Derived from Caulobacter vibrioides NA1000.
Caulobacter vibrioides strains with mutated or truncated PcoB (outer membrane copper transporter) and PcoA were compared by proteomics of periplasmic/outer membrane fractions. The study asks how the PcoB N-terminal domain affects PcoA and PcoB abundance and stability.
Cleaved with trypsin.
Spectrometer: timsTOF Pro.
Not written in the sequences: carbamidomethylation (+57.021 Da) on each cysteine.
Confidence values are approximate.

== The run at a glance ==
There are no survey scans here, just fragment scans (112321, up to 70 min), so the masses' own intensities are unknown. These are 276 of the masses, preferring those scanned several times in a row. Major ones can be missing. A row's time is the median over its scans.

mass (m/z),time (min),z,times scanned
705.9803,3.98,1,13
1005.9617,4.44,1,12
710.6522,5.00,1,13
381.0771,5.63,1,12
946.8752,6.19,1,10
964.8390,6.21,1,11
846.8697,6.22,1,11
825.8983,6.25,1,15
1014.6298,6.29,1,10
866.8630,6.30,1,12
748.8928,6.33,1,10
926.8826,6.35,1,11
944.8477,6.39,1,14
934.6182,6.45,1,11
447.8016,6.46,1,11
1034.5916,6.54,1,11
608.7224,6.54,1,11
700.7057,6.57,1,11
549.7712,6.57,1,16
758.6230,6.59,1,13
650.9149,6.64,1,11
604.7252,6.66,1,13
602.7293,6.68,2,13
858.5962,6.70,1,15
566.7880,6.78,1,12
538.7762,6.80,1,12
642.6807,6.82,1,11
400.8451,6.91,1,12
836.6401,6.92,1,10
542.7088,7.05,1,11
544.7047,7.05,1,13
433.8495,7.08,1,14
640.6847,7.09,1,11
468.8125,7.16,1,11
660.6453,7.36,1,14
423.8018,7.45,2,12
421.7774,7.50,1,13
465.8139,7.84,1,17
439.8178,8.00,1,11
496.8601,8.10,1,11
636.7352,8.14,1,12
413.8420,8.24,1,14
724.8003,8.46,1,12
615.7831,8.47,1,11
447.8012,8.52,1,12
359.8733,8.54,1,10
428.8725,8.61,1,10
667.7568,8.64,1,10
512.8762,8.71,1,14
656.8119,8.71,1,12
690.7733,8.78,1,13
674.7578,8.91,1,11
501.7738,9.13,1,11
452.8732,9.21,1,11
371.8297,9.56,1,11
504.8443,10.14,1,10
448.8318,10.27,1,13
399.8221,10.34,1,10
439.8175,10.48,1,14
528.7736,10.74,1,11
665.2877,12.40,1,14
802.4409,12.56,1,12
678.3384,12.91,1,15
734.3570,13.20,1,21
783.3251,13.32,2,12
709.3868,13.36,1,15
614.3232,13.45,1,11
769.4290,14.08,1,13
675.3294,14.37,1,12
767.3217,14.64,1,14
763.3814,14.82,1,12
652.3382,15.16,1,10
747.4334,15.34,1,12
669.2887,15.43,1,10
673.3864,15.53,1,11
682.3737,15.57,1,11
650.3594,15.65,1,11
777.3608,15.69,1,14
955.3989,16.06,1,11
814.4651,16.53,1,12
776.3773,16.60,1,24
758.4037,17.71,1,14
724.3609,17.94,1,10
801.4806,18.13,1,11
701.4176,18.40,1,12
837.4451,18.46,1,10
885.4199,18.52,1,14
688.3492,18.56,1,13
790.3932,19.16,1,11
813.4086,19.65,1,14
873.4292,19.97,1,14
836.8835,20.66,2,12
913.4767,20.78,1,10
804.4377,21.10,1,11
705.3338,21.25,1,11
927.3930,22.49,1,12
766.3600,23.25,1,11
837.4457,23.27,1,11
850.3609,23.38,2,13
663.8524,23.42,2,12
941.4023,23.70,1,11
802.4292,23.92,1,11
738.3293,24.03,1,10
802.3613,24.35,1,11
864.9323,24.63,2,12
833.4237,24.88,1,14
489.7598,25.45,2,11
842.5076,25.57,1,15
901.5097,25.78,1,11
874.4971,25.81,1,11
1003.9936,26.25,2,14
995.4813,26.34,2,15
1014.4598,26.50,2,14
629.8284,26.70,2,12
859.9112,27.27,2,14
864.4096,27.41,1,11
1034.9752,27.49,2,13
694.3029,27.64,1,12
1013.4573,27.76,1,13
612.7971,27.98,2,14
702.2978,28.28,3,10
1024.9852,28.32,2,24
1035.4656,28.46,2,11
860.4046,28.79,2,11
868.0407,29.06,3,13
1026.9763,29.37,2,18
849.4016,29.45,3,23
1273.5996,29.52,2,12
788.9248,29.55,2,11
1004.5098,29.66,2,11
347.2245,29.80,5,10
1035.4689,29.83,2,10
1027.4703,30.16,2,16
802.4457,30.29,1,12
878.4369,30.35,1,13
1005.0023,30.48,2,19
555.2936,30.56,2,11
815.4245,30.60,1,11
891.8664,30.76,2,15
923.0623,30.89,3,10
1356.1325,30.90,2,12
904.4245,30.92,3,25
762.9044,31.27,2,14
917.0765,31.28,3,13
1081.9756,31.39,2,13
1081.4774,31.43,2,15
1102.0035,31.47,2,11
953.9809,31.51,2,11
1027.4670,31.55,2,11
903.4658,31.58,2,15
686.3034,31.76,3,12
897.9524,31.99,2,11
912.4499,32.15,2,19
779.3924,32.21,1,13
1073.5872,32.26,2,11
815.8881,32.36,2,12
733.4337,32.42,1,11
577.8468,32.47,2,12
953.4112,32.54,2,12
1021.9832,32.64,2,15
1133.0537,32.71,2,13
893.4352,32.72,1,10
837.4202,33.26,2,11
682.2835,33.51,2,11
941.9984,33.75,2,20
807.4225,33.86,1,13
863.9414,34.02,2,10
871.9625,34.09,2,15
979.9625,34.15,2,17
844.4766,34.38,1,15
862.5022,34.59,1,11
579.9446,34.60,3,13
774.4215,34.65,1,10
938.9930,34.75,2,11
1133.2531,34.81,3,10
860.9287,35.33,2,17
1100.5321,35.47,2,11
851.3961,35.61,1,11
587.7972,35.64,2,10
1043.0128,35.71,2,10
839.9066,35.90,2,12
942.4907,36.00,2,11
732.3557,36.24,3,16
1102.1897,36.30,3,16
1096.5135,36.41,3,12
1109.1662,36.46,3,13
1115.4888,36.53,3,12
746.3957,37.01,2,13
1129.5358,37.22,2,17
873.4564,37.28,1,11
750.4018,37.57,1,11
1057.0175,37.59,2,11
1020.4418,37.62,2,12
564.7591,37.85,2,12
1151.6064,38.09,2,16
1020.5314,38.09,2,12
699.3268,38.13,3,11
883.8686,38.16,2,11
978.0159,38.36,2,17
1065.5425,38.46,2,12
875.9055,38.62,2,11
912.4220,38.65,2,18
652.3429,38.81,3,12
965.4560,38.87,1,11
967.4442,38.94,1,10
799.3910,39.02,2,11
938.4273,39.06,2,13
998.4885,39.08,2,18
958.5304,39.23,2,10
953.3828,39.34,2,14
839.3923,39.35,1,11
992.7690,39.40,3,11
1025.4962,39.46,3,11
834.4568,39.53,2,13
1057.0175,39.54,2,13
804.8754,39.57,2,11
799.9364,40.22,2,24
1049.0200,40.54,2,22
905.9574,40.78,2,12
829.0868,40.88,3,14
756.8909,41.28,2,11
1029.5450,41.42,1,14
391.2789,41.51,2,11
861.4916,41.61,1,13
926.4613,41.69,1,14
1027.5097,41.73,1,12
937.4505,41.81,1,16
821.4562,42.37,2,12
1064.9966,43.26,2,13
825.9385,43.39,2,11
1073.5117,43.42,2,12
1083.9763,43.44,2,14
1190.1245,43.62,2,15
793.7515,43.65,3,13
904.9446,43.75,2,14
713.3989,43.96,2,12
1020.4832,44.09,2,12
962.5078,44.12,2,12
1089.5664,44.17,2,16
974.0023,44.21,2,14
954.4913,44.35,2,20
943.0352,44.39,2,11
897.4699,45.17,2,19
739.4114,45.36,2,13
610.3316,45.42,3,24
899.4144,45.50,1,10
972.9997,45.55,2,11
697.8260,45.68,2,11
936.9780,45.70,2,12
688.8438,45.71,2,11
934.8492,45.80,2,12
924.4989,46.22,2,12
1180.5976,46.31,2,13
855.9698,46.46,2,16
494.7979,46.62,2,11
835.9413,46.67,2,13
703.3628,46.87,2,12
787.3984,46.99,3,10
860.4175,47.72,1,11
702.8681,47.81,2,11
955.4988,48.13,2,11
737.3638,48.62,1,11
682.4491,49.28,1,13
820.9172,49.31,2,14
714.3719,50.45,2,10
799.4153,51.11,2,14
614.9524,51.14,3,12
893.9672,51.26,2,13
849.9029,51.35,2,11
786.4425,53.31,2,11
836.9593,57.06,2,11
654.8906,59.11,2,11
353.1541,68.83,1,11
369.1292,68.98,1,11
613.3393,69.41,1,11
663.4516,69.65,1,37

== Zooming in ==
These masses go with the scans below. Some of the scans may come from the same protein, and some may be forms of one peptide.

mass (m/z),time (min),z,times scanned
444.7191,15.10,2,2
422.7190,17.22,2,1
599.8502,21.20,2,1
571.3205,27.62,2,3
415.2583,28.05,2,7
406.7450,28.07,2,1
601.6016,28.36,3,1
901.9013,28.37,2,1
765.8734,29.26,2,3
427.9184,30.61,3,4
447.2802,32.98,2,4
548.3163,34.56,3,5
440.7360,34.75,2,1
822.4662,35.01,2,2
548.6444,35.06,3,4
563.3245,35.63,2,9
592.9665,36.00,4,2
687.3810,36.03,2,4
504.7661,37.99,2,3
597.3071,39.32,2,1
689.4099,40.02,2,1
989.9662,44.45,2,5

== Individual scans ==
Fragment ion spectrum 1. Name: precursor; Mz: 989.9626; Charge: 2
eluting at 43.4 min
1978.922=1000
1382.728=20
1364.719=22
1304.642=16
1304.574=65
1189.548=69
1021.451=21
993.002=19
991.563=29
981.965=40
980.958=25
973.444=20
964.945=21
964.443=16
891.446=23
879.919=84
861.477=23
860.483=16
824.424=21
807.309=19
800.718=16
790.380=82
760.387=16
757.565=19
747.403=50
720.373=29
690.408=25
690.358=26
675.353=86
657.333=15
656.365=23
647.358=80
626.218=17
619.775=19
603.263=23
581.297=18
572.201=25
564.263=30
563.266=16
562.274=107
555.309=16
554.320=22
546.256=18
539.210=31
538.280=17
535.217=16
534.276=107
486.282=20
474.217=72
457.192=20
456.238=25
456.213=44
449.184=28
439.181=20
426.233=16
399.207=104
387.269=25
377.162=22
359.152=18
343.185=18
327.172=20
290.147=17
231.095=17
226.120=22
Candidate peptides:
1) YGPMIIDPAGEDPVAYDR (confidence 99%)
Protein: Multicopper oxidase PcoA (CCNA_01015, A0A0H3C598)
Identified fragments: 290.15 -> y2 | 720.37 -> y6 | 964.44 -> y8 | 1021.45 -> y9 | 1189.55 -> y11 | 1304.57 -> y12 | 879.92 -> y16^2 | 449.18 -> b4 | 562.27 -> b5 | 675.35 -> b6 | 790.38 -> b7 | 657.33 -> b6-H2O | 534.28 -> a5 | 647.36 -> a6 | 980.96 -> p-H2O^2 | 1978.92 -> p | 226.12 -> int(PAG) | 399.21 -> int(GPMI) | 546.26 -> int(PVAYD)

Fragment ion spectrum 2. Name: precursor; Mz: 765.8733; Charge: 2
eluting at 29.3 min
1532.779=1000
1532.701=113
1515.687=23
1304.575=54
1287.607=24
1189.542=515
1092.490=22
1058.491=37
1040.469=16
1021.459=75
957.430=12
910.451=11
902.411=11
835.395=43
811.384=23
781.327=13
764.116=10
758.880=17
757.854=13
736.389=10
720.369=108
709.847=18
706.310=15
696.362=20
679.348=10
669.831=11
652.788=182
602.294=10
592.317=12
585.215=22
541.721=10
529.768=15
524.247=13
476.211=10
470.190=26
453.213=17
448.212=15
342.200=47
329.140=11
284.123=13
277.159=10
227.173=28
Compared with scan 1, the neutral mass is about 448.18 Da lighter. Recurring here: that scan's y6, y9, y11 and y12. Shifted by that mass: scan 1's b6 to 227.17 (b2 here), b7 to 342.20 (b3 here).
Candidate peptides:
1) IIDPAGEDPVAYDR (confidence 99%)
Protein: Multicopper oxidase PcoA (CCNA_01015, A0A0H3C598)
Identified fragments: 453.21 -> y3 | 524.25 -> y4 | 720.37 -> y6 | 835.40 -> y7 | 1021.46 -> y9 | 1092.49 -> y10 | 1189.54 -> y11 | 1304.58 -> y12 | 652.79 -> y12^2 | 227.17 -> b2 | 342.20 -> b3 | 696.36 -> b7 | 811.38 -> b8 | 284.12 -> int(DPA) | 470.19 -> int(PAGED)

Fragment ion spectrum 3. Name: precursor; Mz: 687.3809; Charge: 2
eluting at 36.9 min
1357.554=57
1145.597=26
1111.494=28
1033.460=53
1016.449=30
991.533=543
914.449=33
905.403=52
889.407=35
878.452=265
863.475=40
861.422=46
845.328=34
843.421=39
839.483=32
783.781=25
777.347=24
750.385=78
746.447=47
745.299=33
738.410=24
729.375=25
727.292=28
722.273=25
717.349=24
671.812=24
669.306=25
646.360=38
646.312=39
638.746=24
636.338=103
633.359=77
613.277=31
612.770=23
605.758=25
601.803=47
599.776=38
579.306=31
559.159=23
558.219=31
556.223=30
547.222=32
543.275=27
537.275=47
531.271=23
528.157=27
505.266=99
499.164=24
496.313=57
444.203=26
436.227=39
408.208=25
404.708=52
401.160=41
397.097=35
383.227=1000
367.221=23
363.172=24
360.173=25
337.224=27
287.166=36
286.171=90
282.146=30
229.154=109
Candidate peptides:
1) AGHAVTVNGAIPGPL (confidence 99%)
Protein: Multicopper oxidase PcoA (CCNA_01015, A0A0H3C598)
Identified fragments: 229.15 -> y2 | 286.17 -> y3 | 383.23 -> y4 | 496.31 -> y5 | 738.41 -> y8 | 436.23 -> b5 | 537.28 -> b6 | 636.34 -> b7 | 750.39 -> b8 | 878.45 -> b10 | 991.53 -> b11 | 1145.60 -> b13 | 861.42 -> b10-NH3

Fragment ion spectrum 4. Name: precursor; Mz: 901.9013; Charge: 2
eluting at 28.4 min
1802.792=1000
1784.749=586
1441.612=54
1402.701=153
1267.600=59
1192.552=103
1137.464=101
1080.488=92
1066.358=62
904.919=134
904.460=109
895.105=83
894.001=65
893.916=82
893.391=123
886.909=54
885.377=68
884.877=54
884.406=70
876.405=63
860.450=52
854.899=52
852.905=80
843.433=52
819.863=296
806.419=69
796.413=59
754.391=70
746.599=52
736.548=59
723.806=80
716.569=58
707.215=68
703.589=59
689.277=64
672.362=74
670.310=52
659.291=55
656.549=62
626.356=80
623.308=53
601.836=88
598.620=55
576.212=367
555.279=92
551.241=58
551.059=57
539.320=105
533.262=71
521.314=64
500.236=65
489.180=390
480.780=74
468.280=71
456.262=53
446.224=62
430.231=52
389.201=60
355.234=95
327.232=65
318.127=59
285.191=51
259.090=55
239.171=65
Candidate peptides:
1) QSGTYWWHSHSGLQE (confidence 55%)
Protein: Multicopper oxidase PcoA (CCNA_01015, A0A0H3C598), if the peptide is right
Identified fragments: 389.20 -> y3 | 446.22 -> y4 | 533.26 -> y5 | 670.31 -> y6 | 1080.49 -> y9 | 259.09 -> y2-NH3 | 876.41 -> y8-H2O | 819.86 -> b14-NH3^2 | 893.39 -> p-NH3^2 | 1802.79 -> p

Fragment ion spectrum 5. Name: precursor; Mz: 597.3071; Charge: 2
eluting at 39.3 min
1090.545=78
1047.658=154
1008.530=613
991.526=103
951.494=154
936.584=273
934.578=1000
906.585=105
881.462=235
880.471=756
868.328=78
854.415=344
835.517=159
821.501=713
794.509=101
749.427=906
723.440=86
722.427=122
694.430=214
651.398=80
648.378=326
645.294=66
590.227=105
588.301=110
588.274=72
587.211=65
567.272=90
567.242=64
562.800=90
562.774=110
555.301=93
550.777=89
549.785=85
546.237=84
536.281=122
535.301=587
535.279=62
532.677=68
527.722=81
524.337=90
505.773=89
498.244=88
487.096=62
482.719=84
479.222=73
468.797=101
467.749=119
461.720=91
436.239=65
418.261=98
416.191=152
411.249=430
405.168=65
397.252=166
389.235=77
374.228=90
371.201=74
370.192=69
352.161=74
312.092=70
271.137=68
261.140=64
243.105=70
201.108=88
Candidate peptides:
1) NAGAMTIFNVR (confidence 99%)
Protein: Multicopper oxidase PcoA (CCNA_01015, A0A0H3C598)
Identified fragments: 535.30 -> y4 | 648.38 -> y5 | 749.43 -> y6 | 880.47 -> y7 | 951.49 -> y8 | 1008.53 -> y9 | 243.11 -> b3 | 546.24 -> b6 | 371.20 -> y3-NH3 | 467.75 -> y8-NH3^2 | 588.30 -> p-H2O^2

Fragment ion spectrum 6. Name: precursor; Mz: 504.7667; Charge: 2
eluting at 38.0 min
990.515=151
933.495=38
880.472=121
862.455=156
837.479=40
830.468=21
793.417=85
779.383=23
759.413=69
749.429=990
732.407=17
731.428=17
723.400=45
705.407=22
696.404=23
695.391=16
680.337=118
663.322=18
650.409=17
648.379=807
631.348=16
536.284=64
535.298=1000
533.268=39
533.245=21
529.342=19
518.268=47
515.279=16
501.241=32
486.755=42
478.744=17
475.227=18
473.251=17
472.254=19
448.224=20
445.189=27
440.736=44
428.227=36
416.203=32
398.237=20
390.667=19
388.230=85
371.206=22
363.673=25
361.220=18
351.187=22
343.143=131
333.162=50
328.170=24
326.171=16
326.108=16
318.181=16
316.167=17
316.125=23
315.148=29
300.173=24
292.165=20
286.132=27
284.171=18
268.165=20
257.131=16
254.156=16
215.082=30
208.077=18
Relative to scan 5, the neutral mass is about 185.08 Da lighter. The peaks in common include that scan's y4, y5, y6 and y7.
Candidate peptides:
1) GAMTIFNVR (confidence 99%)
Protein: Multicopper oxidase PcoA (CCNA_01015, A0A0H3C598)
Identified fragments: 388.23 -> y3 | 535.30 -> y4 | 648.38 -> y5 | 749.43 -> y6 | 880.47 -> y7 | 440.74 -> y7^2 | 371.21 -> y3-NH3 | 518.27 -> y4-NH3 | 631.35 -> y5-NH3 | 731.43 -> y6-H2O | 732.41 -> y6-NH3 | 862.46 -> y7-H2O | 933.50 -> y8-H2O | 343.14 -> b4-H2O

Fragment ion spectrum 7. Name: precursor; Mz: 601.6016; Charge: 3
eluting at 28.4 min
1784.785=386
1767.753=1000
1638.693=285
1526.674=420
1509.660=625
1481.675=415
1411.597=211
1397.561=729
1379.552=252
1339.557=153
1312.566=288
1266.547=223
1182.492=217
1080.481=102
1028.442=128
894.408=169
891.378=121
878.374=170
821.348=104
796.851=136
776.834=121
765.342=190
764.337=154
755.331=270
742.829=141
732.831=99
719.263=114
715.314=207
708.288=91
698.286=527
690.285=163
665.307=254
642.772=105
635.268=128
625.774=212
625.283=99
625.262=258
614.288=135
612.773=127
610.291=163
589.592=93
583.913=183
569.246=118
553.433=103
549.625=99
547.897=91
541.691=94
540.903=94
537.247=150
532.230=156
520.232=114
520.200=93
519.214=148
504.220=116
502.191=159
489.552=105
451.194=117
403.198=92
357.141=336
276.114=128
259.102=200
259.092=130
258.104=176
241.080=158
Candidate peptides:
1) QSGTYWWHSHSGLQE (confidence 90%)
Protein: Multicopper oxidase PcoA (CCNA_01015, A0A0H3C598)
Identified fragments: 276.11 -> y2 | 894.41 -> y8 | 1080.48 -> y9 | 1266.55 -> y10 | 715.31 -> y11^2 | 764.34 -> b13^2 | 258.10 -> y2-H2O | 259.09 -> y2-NH3 | 532.23 -> y9-NH3^2 | 625.28 -> y10-NH3^2 | 1411.60 -> y11-H2O | 357.14 -> b4-NH3 | 519.21 -> b5-H2O | 520.20 -> b5-NH3 | 891.38 -> b7-H2O | 1028.44 -> b8-H2O | 1339.56 -> b11-H2O | 1397.56 -> b12-NH3 | 1509.66 -> b13-H2O | 755.33 -> b13-H2O^2 | 1638.69 -> b14-NH3 | 451.19 -> int(TYW)

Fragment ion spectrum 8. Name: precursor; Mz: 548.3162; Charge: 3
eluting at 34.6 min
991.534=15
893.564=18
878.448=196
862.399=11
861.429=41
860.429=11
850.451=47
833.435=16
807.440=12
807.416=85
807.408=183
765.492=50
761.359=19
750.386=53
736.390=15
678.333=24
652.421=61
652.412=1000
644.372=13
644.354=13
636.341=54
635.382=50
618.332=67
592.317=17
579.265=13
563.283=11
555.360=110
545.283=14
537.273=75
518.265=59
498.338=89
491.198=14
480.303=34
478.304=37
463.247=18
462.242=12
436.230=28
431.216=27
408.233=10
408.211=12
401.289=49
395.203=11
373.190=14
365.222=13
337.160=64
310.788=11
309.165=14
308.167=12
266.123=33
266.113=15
Relative to scan 3, this peptide measures about 269.18 Da heavier. Shared peaks include scan 3's b5, b6, b7, b8, b10 and b11. Shifted by that mass: scan 3's y2 to 498.34 (y4 here), y3 to 555.36 (y5 here), y4 to 652.41 (y6 here), y5 to 765.49 (y7 here).
Candidate peptides:
1) AGHAVTVNGAIPGPLIR (confidence 99%)
Protein: Multicopper oxidase PcoA (CCNA_01015, A0A0H3C598)
Identified fragments: 401.29 -> y3 | 498.34 -> y4 | 555.36 -> y5 | 652.41 -> y6 | 765.49 -> y7 | 893.56 -> y9 | 266.12 -> b3 | 337.16 -> b4 | 436.23 -> b5 | 537.27 -> b6 | 636.34 -> b7 | 750.39 -> b8 | 807.41 -> b9 | 878.45 -> b10 | 991.53 -> b11 | 635.38 -> y6-NH3 | 618.33 -> b7-H2O | 395.20 -> b9-H2O^2 | 860.43 -> b10-H2O | 861.43 -> b10-NH3 | 431.22 -> b10-NH3^2 | 309.17 -> a4 | 408.23 -> a5 | 850.45 -> a10 | 478.30 -> int(PGPLI)

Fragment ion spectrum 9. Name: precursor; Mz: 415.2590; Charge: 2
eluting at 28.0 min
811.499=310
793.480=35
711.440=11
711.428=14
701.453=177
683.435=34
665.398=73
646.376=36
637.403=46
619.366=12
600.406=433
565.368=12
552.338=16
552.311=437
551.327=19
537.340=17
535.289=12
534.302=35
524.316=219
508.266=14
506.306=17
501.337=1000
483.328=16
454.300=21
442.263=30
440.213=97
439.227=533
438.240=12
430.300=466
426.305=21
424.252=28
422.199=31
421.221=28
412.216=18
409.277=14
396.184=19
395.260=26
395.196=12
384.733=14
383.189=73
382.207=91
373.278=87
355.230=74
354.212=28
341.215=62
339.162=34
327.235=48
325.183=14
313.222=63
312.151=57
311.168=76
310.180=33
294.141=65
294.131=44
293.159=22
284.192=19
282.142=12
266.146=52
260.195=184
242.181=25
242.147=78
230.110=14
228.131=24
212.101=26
Candidate peptides:
1) QTVAGLLK (confidence 99%)
Protein: Multicopper oxidase PcoA (CCNA_01015, A0A0H3C598)
Identified fragments: 260.20 -> y2 | 373.28 -> y3 | 430.30 -> y4 | 501.34 -> y5 | 600.41 -> y6 | 701.45 -> y7 | 230.11 -> b2 | 683.44 -> y7-H2O | 212.10 -> b2-H2O | 311.17 -> b3-H2O | 312.15 -> b3-NH3 | 382.21 -> b4-H2O | 383.19 -> b4-NH3 | 439.23 -> b5-H2O | 440.21 -> b5-NH3 | 552.31 -> b6-H2O | 665.40 -> b7-H2O | 228.13 -> int(VAG) | 242.15 -> int(AGL) | 341.22 -> int(VAGL) | 355.23 -> int(AGLL)

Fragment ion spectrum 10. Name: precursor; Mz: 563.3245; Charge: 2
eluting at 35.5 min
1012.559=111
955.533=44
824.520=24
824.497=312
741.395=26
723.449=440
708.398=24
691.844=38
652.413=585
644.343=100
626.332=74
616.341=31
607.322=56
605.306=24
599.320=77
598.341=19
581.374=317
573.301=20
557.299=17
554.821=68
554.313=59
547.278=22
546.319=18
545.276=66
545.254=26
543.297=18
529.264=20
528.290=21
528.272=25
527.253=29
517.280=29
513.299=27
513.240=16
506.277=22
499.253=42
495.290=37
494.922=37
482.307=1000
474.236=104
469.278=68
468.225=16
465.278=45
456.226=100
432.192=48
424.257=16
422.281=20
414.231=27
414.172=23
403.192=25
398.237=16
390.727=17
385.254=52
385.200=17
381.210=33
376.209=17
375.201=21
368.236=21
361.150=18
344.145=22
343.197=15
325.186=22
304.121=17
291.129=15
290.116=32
Candidate peptides:
1) LGMTAAVPPLR (confidence 99%)
Protein: Multicopper oxidase PcoA (CCNA_01015, A0A0H3C598)
Identified fragments: 385.25 -> y3 | 482.31 -> y4 | 581.37 -> y5 | 652.41 -> y6 | 723.45 -> y7 | 824.50 -> y8 | 955.53 -> y9 | 1012.56 -> y10 | 474.24 -> b5 | 545.28 -> b6 | 644.34 -> b7 | 741.40 -> b8 | 465.28 -> y4-NH3 | 456.23 -> b5-H2O | 626.33 -> b7-H2O | 517.28 -> a6 | 290.12 -> int(GMT) | 343.20 -> int(TAAV) | 361.15 -> int(GMTA)

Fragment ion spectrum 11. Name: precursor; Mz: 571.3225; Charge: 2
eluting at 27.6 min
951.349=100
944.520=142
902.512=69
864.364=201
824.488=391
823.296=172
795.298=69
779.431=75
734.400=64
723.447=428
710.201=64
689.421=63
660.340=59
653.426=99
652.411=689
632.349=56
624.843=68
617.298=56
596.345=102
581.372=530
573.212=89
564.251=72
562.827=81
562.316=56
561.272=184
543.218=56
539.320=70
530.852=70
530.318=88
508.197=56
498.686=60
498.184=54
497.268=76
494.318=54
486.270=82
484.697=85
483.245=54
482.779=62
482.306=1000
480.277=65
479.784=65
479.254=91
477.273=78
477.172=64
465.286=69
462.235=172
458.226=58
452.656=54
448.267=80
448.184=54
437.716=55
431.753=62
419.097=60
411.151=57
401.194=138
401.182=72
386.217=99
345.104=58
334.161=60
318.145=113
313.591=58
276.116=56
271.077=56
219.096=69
Against scan 10, the neutral mass is about 16.00 Da heavier. Recurring here: scan 10's y4, y5, y6, y7 and y8. Shifted by that mass: that scan's b6 to 561.27, b7 to 660.34.
Candidate peptides:
1) LGM[Oxidation]TAAVPPLR (confidence 99%)
Protein: Multicopper oxidase PcoA (CCNA_01015, A0A0H3C598)
Identified fragments: 482.31 -> y4 | 581.37 -> y5 | 652.41 -> y6 | 723.45 -> y7 | 824.49 -> y8 | 486.27 -> y9^2 | 318.15 -> b3 | 561.27 -> b6 | 660.34 -> b7 | 465.29 -> y4-NH3 | 477.27 -> y9-H2O^2 | 401.18 -> b4-H2O | 497.27 -> b6-CH4SO | 539.32 -> p-CH4SO^2 | 562.32 -> p-H2O^2

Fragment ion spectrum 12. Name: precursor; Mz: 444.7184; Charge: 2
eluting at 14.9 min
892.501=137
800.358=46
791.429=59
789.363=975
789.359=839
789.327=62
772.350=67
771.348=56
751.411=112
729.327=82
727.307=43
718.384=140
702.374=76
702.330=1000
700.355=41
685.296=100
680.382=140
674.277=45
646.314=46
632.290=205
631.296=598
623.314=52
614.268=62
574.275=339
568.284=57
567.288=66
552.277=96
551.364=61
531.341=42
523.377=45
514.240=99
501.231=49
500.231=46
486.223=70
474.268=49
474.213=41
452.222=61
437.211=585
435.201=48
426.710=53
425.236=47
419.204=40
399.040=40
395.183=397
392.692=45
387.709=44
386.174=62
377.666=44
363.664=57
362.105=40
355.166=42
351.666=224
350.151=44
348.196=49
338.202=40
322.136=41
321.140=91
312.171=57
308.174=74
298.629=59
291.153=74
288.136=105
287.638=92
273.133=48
Candidate peptides:
1) VSAGHFN[Deamidated]R (confidence 90%)
Protein: Multicopper oxidase PcoA (CCNA_01015, A0A0H3C598)
Identified fragments: 437.21 -> y3 | 574.28 -> y4 | 287.64 -> y4^2 | 631.30 -> y5 | 702.33 -> y6 | 351.67 -> y6^2 | 789.36 -> y7 | 395.18 -> y7^2 | 452.22 -> b5 | 419.20 -> y3-H2O | 614.27 -> y5-NH3 | 685.30 -> y6-NH3 | 771.35 -> y7-H2O | 772.35 -> y7-NH3 | 386.17 -> y7-H2O^2

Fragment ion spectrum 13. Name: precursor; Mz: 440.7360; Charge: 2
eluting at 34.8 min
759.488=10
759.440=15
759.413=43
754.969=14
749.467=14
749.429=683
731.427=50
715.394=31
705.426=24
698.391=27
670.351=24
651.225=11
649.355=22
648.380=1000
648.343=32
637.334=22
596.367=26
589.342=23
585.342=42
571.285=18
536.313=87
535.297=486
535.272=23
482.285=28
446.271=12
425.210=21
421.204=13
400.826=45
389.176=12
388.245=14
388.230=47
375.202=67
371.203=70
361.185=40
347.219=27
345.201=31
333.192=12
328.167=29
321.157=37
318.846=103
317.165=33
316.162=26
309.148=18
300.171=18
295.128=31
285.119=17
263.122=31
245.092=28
Against scan 6, the neutral mass is about 128.06 Da lighter. Recurring here: scan 6's y3, y4, y5 and y6.
Candidate peptides:
1) MTIFNVR (confidence 98%)
Protein: Multicopper oxidase PcoA (CCNA_01015, A0A0H3C598)
Identified fragments: 388.23 -> y3 | 535.30 -> y4 | 648.38 -> y5 | 749.43 -> y6 | 371.20 -> y3-NH3 | 731.43 -> y6-H2O | 328.17 -> b3-H2O | 361.19 -> int(FNV) | 375.20 -> int(IFN)

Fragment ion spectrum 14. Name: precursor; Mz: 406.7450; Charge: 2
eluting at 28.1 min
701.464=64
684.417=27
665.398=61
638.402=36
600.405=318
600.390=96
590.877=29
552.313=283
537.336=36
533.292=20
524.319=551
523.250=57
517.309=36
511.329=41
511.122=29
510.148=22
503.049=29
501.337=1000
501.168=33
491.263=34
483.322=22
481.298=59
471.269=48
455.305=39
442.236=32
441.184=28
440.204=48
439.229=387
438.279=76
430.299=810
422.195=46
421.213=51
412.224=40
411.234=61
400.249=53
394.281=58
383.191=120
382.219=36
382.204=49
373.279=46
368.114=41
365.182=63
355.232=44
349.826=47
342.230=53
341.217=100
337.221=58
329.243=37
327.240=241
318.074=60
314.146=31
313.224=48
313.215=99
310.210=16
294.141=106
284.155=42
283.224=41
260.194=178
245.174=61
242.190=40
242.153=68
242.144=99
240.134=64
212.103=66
Compared with scan 9, this peptide measures about 17.03 Da lighter. The peaks in common include scan 9's y2, y3, y4, y5 and y6.
Candidate peptides:
1) [Gln->pyro-Glu]-QTVAGLLK (confidence 99%)
Protein: Multicopper oxidase PcoA (CCNA_01015, A0A0H3C598)
Identified fragments: 260.19 -> y2 | 373.28 -> y3 | 430.30 -> y4 | 501.34 -> y5 | 600.41 -> y6 | 383.19 -> b4 | 684.42 -> y7-NH3 | 294.14 -> b3-H2O | 365.18 -> b4-H2O | 284.16 -> a3 | 341.22 -> int(VAGL) | 355.23 -> int(AGLL)

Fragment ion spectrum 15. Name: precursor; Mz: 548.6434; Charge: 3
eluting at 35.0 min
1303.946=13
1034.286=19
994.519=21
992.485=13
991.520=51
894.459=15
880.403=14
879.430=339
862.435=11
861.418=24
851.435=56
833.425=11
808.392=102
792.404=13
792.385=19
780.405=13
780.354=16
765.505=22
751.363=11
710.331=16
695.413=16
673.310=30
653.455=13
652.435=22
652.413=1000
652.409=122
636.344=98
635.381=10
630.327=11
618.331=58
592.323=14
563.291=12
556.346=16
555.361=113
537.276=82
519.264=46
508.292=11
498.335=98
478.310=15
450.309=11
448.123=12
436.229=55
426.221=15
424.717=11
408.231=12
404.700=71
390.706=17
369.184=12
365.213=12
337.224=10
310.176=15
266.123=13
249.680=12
Compared with scan 8, this peptide measures about 0.98 Da heavier. Recurring here: that scan's b3, b5, b6, b7, y4, y5 and y6. Moved by the same mass: scan 8's b9 to 808.39, b10 to 879.43.
Candidate peptides:
1) AGHAVTVN[Deamidated]GAIPGPLIR (confidence 98%)
Protein: Multicopper oxidase PcoA (CCNA_01015, A0A0H3C598)
Identified fragments: 498.34 -> y4 | 555.36 -> y5 | 652.41 -> y6 | 266.12 -> b3 | 436.23 -> b5 | 537.28 -> b6 | 636.34 -> b7 | 808.39 -> b9 | 404.70 -> b9^2 | 879.43 -> b10 | 635.38 -> y6-NH3 | 519.26 -> b6-H2O | 618.33 -> b7-H2O | 861.42 -> b10-H2O | 408.23 -> a5 | 851.44 -> a10

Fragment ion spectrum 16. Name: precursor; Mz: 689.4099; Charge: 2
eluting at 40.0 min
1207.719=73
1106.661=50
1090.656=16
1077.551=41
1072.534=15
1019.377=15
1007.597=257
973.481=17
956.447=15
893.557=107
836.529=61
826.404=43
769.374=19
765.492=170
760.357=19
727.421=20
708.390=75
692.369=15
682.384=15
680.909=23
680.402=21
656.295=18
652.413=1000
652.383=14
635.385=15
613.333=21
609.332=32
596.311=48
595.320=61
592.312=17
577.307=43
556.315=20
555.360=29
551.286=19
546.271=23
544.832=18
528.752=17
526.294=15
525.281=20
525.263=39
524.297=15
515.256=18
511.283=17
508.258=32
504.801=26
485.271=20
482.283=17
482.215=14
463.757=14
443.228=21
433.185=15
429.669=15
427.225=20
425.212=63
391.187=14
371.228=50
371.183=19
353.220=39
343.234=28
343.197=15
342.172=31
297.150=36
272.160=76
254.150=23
Relative to scan 8, this peptide measures about 265.12 Da lighter. Recurring here: that scan's y5, y6, y7 and y9. Shifted by that mass: scan 8's b7 to 371.23 (b4 here), b8 to 485.27 (b5 here), b10 to 613.33 (b7 here).
Candidate peptides:
1) AVTVNGAIPGPLIR (confidence 99%)
Protein: Multicopper oxidase PcoA (CCNA_01015, A0A0H3C598)
Identified fragments: 555.36 -> y5 | 652.41 -> y6 | 765.49 -> y7 | 836.53 -> y8 | 893.56 -> y9 | 1007.60 -> y10 | 1106.66 -> y11 | 1207.72 -> y12 | 272.16 -> b3 | 371.23 -> b4 | 485.27 -> b5 | 613.33 -> b7 | 635.39 -> y6-NH3 | 254.15 -> b3-H2O | 353.22 -> b4-H2O | 525.26 -> b6-NH3 | 595.32 -> b7-H2O | 343.23 -> a4 | 680.40 -> p-H2O^2 | 680.91 -> p-H2O^2 M+1

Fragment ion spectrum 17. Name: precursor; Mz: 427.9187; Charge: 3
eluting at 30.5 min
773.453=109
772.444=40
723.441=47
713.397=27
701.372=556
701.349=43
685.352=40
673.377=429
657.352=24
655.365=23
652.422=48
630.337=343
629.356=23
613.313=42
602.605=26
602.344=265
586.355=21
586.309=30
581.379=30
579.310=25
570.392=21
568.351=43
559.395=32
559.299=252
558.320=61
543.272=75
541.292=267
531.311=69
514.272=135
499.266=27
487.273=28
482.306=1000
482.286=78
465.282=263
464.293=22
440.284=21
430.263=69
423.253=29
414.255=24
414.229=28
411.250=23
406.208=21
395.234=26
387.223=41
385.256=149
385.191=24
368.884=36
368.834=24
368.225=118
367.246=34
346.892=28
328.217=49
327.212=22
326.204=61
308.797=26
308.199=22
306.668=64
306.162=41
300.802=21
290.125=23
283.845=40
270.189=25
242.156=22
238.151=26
Compared with scan 10, this peptide measures about 156.10 Da heavier. The peaks in common include scan 10's y3, y4, y5, y6 and y7. Moved by the same mass: that scan's b5 to 630.34 (b6 here), b6 to 701.37 (b7 here).
Candidate peptides:
1) RLGMTAAVPPLR (confidence 99%)
Protein: Multicopper oxidase PcoA (CCNA_01015, A0A0H3C598)
Identified fragments: 385.26 -> y3 | 482.31 -> y4 | 581.38 -> y5 | 652.42 -> y6 | 723.44 -> y7 | 270.19 -> b2 | 327.21 -> b3 | 559.30 -> b5 | 630.34 -> b6 | 701.37 -> b7 | 367.25 -> y3-H2O | 368.23 -> y3-NH3 | 464.29 -> y4-H2O | 465.28 -> y4-NH3 | 541.29 -> b5-H2O | 613.31 -> b6-NH3 | 306.67 -> b6-H2O^2 | 602.34 -> a6 | 673.38 -> a7

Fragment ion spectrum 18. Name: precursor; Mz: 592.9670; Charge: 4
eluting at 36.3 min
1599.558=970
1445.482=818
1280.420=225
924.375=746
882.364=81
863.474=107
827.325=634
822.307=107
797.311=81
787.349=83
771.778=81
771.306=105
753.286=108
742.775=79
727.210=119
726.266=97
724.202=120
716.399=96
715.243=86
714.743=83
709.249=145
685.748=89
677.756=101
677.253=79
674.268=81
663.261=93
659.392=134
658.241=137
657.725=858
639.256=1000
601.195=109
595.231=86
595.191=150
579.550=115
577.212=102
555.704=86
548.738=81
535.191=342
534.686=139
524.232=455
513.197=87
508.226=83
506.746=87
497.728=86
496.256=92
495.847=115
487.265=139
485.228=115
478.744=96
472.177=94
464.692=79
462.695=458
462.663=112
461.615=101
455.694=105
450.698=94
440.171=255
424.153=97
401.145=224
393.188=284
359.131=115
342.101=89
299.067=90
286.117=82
Candidate peptides:
1) DMGMGNMHHGMDMPGMDMSMR (confidence 90%)
Protein: Multicopper oxidase PcoA (CCNA_01015, A0A0H3C598)
Identified fragments: 393.19 -> y3 | 524.23 -> y4 | 639.26 -> y5 | 827.33 -> y7 | 924.38 -> y8 | 462.70 -> y8^2 | 534.69 -> b10^2 | 657.73 -> b12^2 | 1445.48 -> b13 | 771.78 -> b14^2 | 1599.56 -> b15 | 753.29 -> y6-NH3 | 577.21 -> y10-NH3^2 | 714.74 -> b13-NH3^2 | 401.15 -> int(DMPG) | 440.17 -> int(GNMH) | 715.24 -> b13-NH3^2 M+1

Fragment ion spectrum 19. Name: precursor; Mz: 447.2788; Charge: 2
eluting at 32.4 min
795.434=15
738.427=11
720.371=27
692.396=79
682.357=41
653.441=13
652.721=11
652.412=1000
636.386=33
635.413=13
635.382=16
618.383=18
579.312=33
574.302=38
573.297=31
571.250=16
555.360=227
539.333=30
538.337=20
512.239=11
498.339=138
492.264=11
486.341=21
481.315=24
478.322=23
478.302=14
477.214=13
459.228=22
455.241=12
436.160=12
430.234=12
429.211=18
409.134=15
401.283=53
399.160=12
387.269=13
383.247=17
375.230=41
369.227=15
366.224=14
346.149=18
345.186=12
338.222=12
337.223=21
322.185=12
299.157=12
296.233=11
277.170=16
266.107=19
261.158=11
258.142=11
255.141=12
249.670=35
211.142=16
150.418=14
Compared with scan 8, this peptide measures about 749.38 Da lighter. The peaks in common include scan 8's y3, y4, y5 and y6.
Candidate peptides:
1) GAIPGPLIR (confidence 99%)
Protein: Multicopper oxidase PcoA (CCNA_01015, A0A0H3C598)
Identified fragments: 401.28 -> y3 | 498.34 -> y4 | 249.67 -> y4^2 | 555.36 -> y5 | 652.41 -> y6 | 383.25 -> y7^2 | 481.32 -> y4-NH3 | 538.34 -> y5-NH3 | 635.38 -> y6-NH3 | 211.14 -> int(IP) | 478.30 -> int(PGPLI)

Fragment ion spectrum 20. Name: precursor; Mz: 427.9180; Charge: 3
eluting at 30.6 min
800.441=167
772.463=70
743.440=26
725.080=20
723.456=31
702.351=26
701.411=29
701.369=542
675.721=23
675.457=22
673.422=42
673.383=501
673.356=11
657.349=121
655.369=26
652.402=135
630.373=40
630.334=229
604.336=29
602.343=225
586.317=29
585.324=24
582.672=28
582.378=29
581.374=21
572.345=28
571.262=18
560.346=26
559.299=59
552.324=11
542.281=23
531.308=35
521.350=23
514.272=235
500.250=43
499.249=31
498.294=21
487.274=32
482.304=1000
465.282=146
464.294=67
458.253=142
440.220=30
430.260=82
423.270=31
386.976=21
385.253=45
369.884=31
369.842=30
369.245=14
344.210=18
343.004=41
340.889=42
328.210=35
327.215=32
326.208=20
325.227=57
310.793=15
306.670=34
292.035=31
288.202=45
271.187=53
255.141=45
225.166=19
The same precursor as scan 17 and at about the same time. The peaks in common include that scan's b3, b5, b6, b7, y3, y4, y5 and y7.
Candidate peptides:
1) RLGMTAAVPPLR (confidence 99%)
Protein: Multicopper oxidase PcoA (CCNA_01015, A0A0H3C598)
Identified fragments: 288.20 -> y2 | 385.25 -> y3 | 482.30 -> y4 | 581.37 -> y5 | 652.40 -> y6 | 723.46 -> y7 | 327.22 -> b3 | 458.25 -> b4 | 559.30 -> b5 | 630.33 -> b6 | 701.37 -> b7 | 800.44 -> b8 | 464.29 -> y4-H2O | 465.28 -> y4-NH3 | 542.28 -> b5-NH3 | 306.67 -> b6-H2O^2 | 430.26 -> a4 | 531.31 -> a5 | 602.34 -> a6

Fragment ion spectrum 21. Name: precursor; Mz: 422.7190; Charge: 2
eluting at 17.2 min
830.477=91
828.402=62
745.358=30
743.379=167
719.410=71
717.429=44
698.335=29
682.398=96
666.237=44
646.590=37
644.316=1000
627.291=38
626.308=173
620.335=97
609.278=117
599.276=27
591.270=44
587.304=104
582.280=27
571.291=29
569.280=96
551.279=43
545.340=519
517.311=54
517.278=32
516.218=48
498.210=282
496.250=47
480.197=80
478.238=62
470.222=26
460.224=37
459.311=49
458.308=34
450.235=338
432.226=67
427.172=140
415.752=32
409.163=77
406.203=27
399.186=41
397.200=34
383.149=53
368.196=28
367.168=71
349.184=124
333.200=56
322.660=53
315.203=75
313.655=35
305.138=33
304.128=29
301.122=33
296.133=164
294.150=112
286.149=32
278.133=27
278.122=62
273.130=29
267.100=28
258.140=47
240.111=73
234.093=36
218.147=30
Candidate peptides:
1) TVGHTMAK (confidence 99%)
Protein: Multicopper oxidase PcoA (CCNA_01015, A0A0H3C598)
Identified fragments: 218.15 -> y2 | 349.18 -> y3 | 450.24 -> y4 | 587.30 -> y5 | 294.15 -> y5^2 | 644.32 -> y6 | 322.66 -> y6^2 | 743.38 -> y7 | 258.14 -> b3 | 496.25 -> b5 | 627.29 -> b6 | 698.34 -> b7 | 432.23 -> y4-H2O | 569.28 -> y5-H2O | 626.31 -> y6-H2O | 313.66 -> y6-H2O^2 | 478.24 -> b5-H2O | 609.28 -> b6-H2O | 305.14 -> b6-H2O^2 | 278.12 -> int(GHT-H2O) | 296.13 -> int(GHT) | 304.13 -> int(TMA) | 427.17 -> int(GHTM)

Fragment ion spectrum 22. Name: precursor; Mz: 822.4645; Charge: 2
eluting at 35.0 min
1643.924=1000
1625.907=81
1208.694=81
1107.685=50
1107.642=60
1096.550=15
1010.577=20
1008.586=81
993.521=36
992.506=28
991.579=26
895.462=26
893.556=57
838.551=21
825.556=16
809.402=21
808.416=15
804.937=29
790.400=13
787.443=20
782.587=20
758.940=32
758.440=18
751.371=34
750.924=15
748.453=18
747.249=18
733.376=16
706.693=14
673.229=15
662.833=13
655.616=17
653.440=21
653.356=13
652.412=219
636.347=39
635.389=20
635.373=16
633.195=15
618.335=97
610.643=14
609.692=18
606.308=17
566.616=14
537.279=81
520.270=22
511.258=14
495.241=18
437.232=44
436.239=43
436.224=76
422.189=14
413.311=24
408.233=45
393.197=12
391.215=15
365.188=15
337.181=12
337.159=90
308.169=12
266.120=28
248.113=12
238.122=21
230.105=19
Same neutral mass as scan 15, in a different charge state and at about the same time. The peaks in common include scan 15's b3, b5, b6, b7 and y6.
Candidate peptides:
1) AGHAVTVN[Deamidated]GAIPGPLIR (confidence 99%)
Protein: Multicopper oxidase PcoA (CCNA_01015, A0A0H3C598)
Identified fragments: 652.41 -> y6 | 893.56 -> y9 | 1008.59 -> y10 | 1107.64 -> y11 | 1208.69 -> y12 | 758.44 -> y15^2 | 266.12 -> b3 | 337.16 -> b4 | 436.22 -> b5 | 537.28 -> b6 | 636.35 -> b7 | 751.37 -> b8 | 992.51 -> b11 | 635.39 -> y6-NH3 | 248.11 -> b3-H2O | 618.34 -> b7-H2O | 733.38 -> b8-H2O | 408.23 -> a5 | 1643.92 -> p | 308.17 -> int(HAV) | 758.94 -> y15^2 M+1

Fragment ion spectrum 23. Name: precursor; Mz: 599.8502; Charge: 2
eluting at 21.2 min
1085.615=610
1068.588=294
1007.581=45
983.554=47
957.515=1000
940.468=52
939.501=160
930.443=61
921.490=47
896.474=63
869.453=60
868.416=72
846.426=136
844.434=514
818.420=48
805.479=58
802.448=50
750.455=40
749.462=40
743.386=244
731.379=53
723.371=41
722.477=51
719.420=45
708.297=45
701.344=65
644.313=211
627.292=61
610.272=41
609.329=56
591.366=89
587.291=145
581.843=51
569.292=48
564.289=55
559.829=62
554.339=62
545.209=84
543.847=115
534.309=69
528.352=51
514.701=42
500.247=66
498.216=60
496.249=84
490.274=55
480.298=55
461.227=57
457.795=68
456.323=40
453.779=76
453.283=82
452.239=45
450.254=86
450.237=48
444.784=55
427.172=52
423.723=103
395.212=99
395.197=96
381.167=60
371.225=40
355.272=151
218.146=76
Compared with scan 21, the neutral mass is about 354.26 Da heavier. Shared peaks include that scan's y2, y4, y5, y6 and y7.
Candidate peptides:
1) IKLTVGHTMAK (confidence 99%)
Protein: Multicopper oxidase PcoA (CCNA_01015, A0A0H3C598)
Identified fragments: 218.15 -> y2 | 450.24 -> y4 | 587.29 -> y5 | 644.31 -> y6 | 743.39 -> y7 | 844.43 -> y8 | 957.52 -> y9 | 1085.62 -> y10 | 355.27 -> b3 | 456.32 -> b4 | 749.46 -> b7 | 569.29 -> y5-H2O | 627.29 -> y6-NH3 | 939.50 -> y9-H2O | 1068.59 -> y10-NH3 | 534.31 -> y10-H2O^2 | 371.23 -> int(LTVG) | 427.17 -> int(GHTM)

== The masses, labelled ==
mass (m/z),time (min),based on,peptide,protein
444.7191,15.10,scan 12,VSAGHFN[Deamidated]R,Multicopper oxidase PcoA (A0A0H3C598)
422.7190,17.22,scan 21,TVGHTMAK,Multicopper oxidase PcoA (A0A0H3C598)
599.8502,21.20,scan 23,IKLTVGHTMAK,Multicopper oxidase PcoA (A0A0H3C598)
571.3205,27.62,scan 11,LGM[Oxidation]TAAVPPLR,Multicopper oxidase PcoA (A0A0H3C598)
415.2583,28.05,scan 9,QTVAGLLK,Multicopper oxidase PcoA (A0A0H3C598)
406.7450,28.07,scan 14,[Gln->pyro-Glu]-QTVAGLLK,Multicopper oxidase PcoA (A0A0H3C598)
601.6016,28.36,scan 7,QSGTYWWHSHSGLQE,Multicopper oxidase PcoA (A0A0H3C598)
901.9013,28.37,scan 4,QSGTYWWHSHSGLQE (uncertain),"Multicopper oxidase PcoA (A0A0H3C598), if the peptide is right"
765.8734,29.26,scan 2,IIDPAGEDPVAYDR,Multicopper oxidase PcoA (A0A0H3C598)
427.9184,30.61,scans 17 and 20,RLGMTAAVPPLR,Multicopper oxidase PcoA (A0A0H3C598)
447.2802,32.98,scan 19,GAIPGPLIR,Multicopper oxidase PcoA (A0A0H3C598)
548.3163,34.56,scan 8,AGHAVTVNGAIPGPLIR,Multicopper oxidase PcoA (A0A0H3C598)
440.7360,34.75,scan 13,MTIFNVR,Multicopper oxidase PcoA (A0A0H3C598)
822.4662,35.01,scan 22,AGHAVTVN[Deamidated]GAIPGPLIR,Multicopper oxidase PcoA (A0A0H3C598)
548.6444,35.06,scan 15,AGHAVTVN[Deamidated]GAIPGPLIR,Multicopper oxidase PcoA (A0A0H3C598)
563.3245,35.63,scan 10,LGMTAAVPPLR,Multicopper oxidase PcoA (A0A0H3C598)
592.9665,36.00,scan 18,DMGMGNMHHGMDMPGMDMSMR,Multicopper oxidase PcoA (A0A0H3C598)
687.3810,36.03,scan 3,AGHAVTVNGAIPGPL,Multicopper oxidase PcoA (A0A0H3C598)
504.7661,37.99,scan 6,GAMTIFNVR,Multicopper oxidase PcoA (A0A0H3C598)
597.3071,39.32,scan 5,NAGAMTIFNVR,Multicopper oxidase PcoA (A0A0H3C598)
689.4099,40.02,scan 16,AVTVNGAIPGPLIR,Multicopper oxidase PcoA (A0A0H3C598)
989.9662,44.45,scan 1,YGPMIIDPAGEDPVAYDR,Multicopper oxidase PcoA (A0A0H3C598)

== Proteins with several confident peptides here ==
- Scans 1, 2, 3, 5, 6, 7, 8, 9, 10, 11, 12, 13, 14, 15, 16, 17, 18, 19, 20, 21, 22 and 23: 17 peptides of Multicopper oxidase PcoA (CCNA_01015, A0A0H3C598). These scans cover residues 44-54, 59-75, 132-146, 151-168, 191-198, 201-208, 267-277, 341-352 and 361-381 of its 561 residues. Scan 4 may belong here too.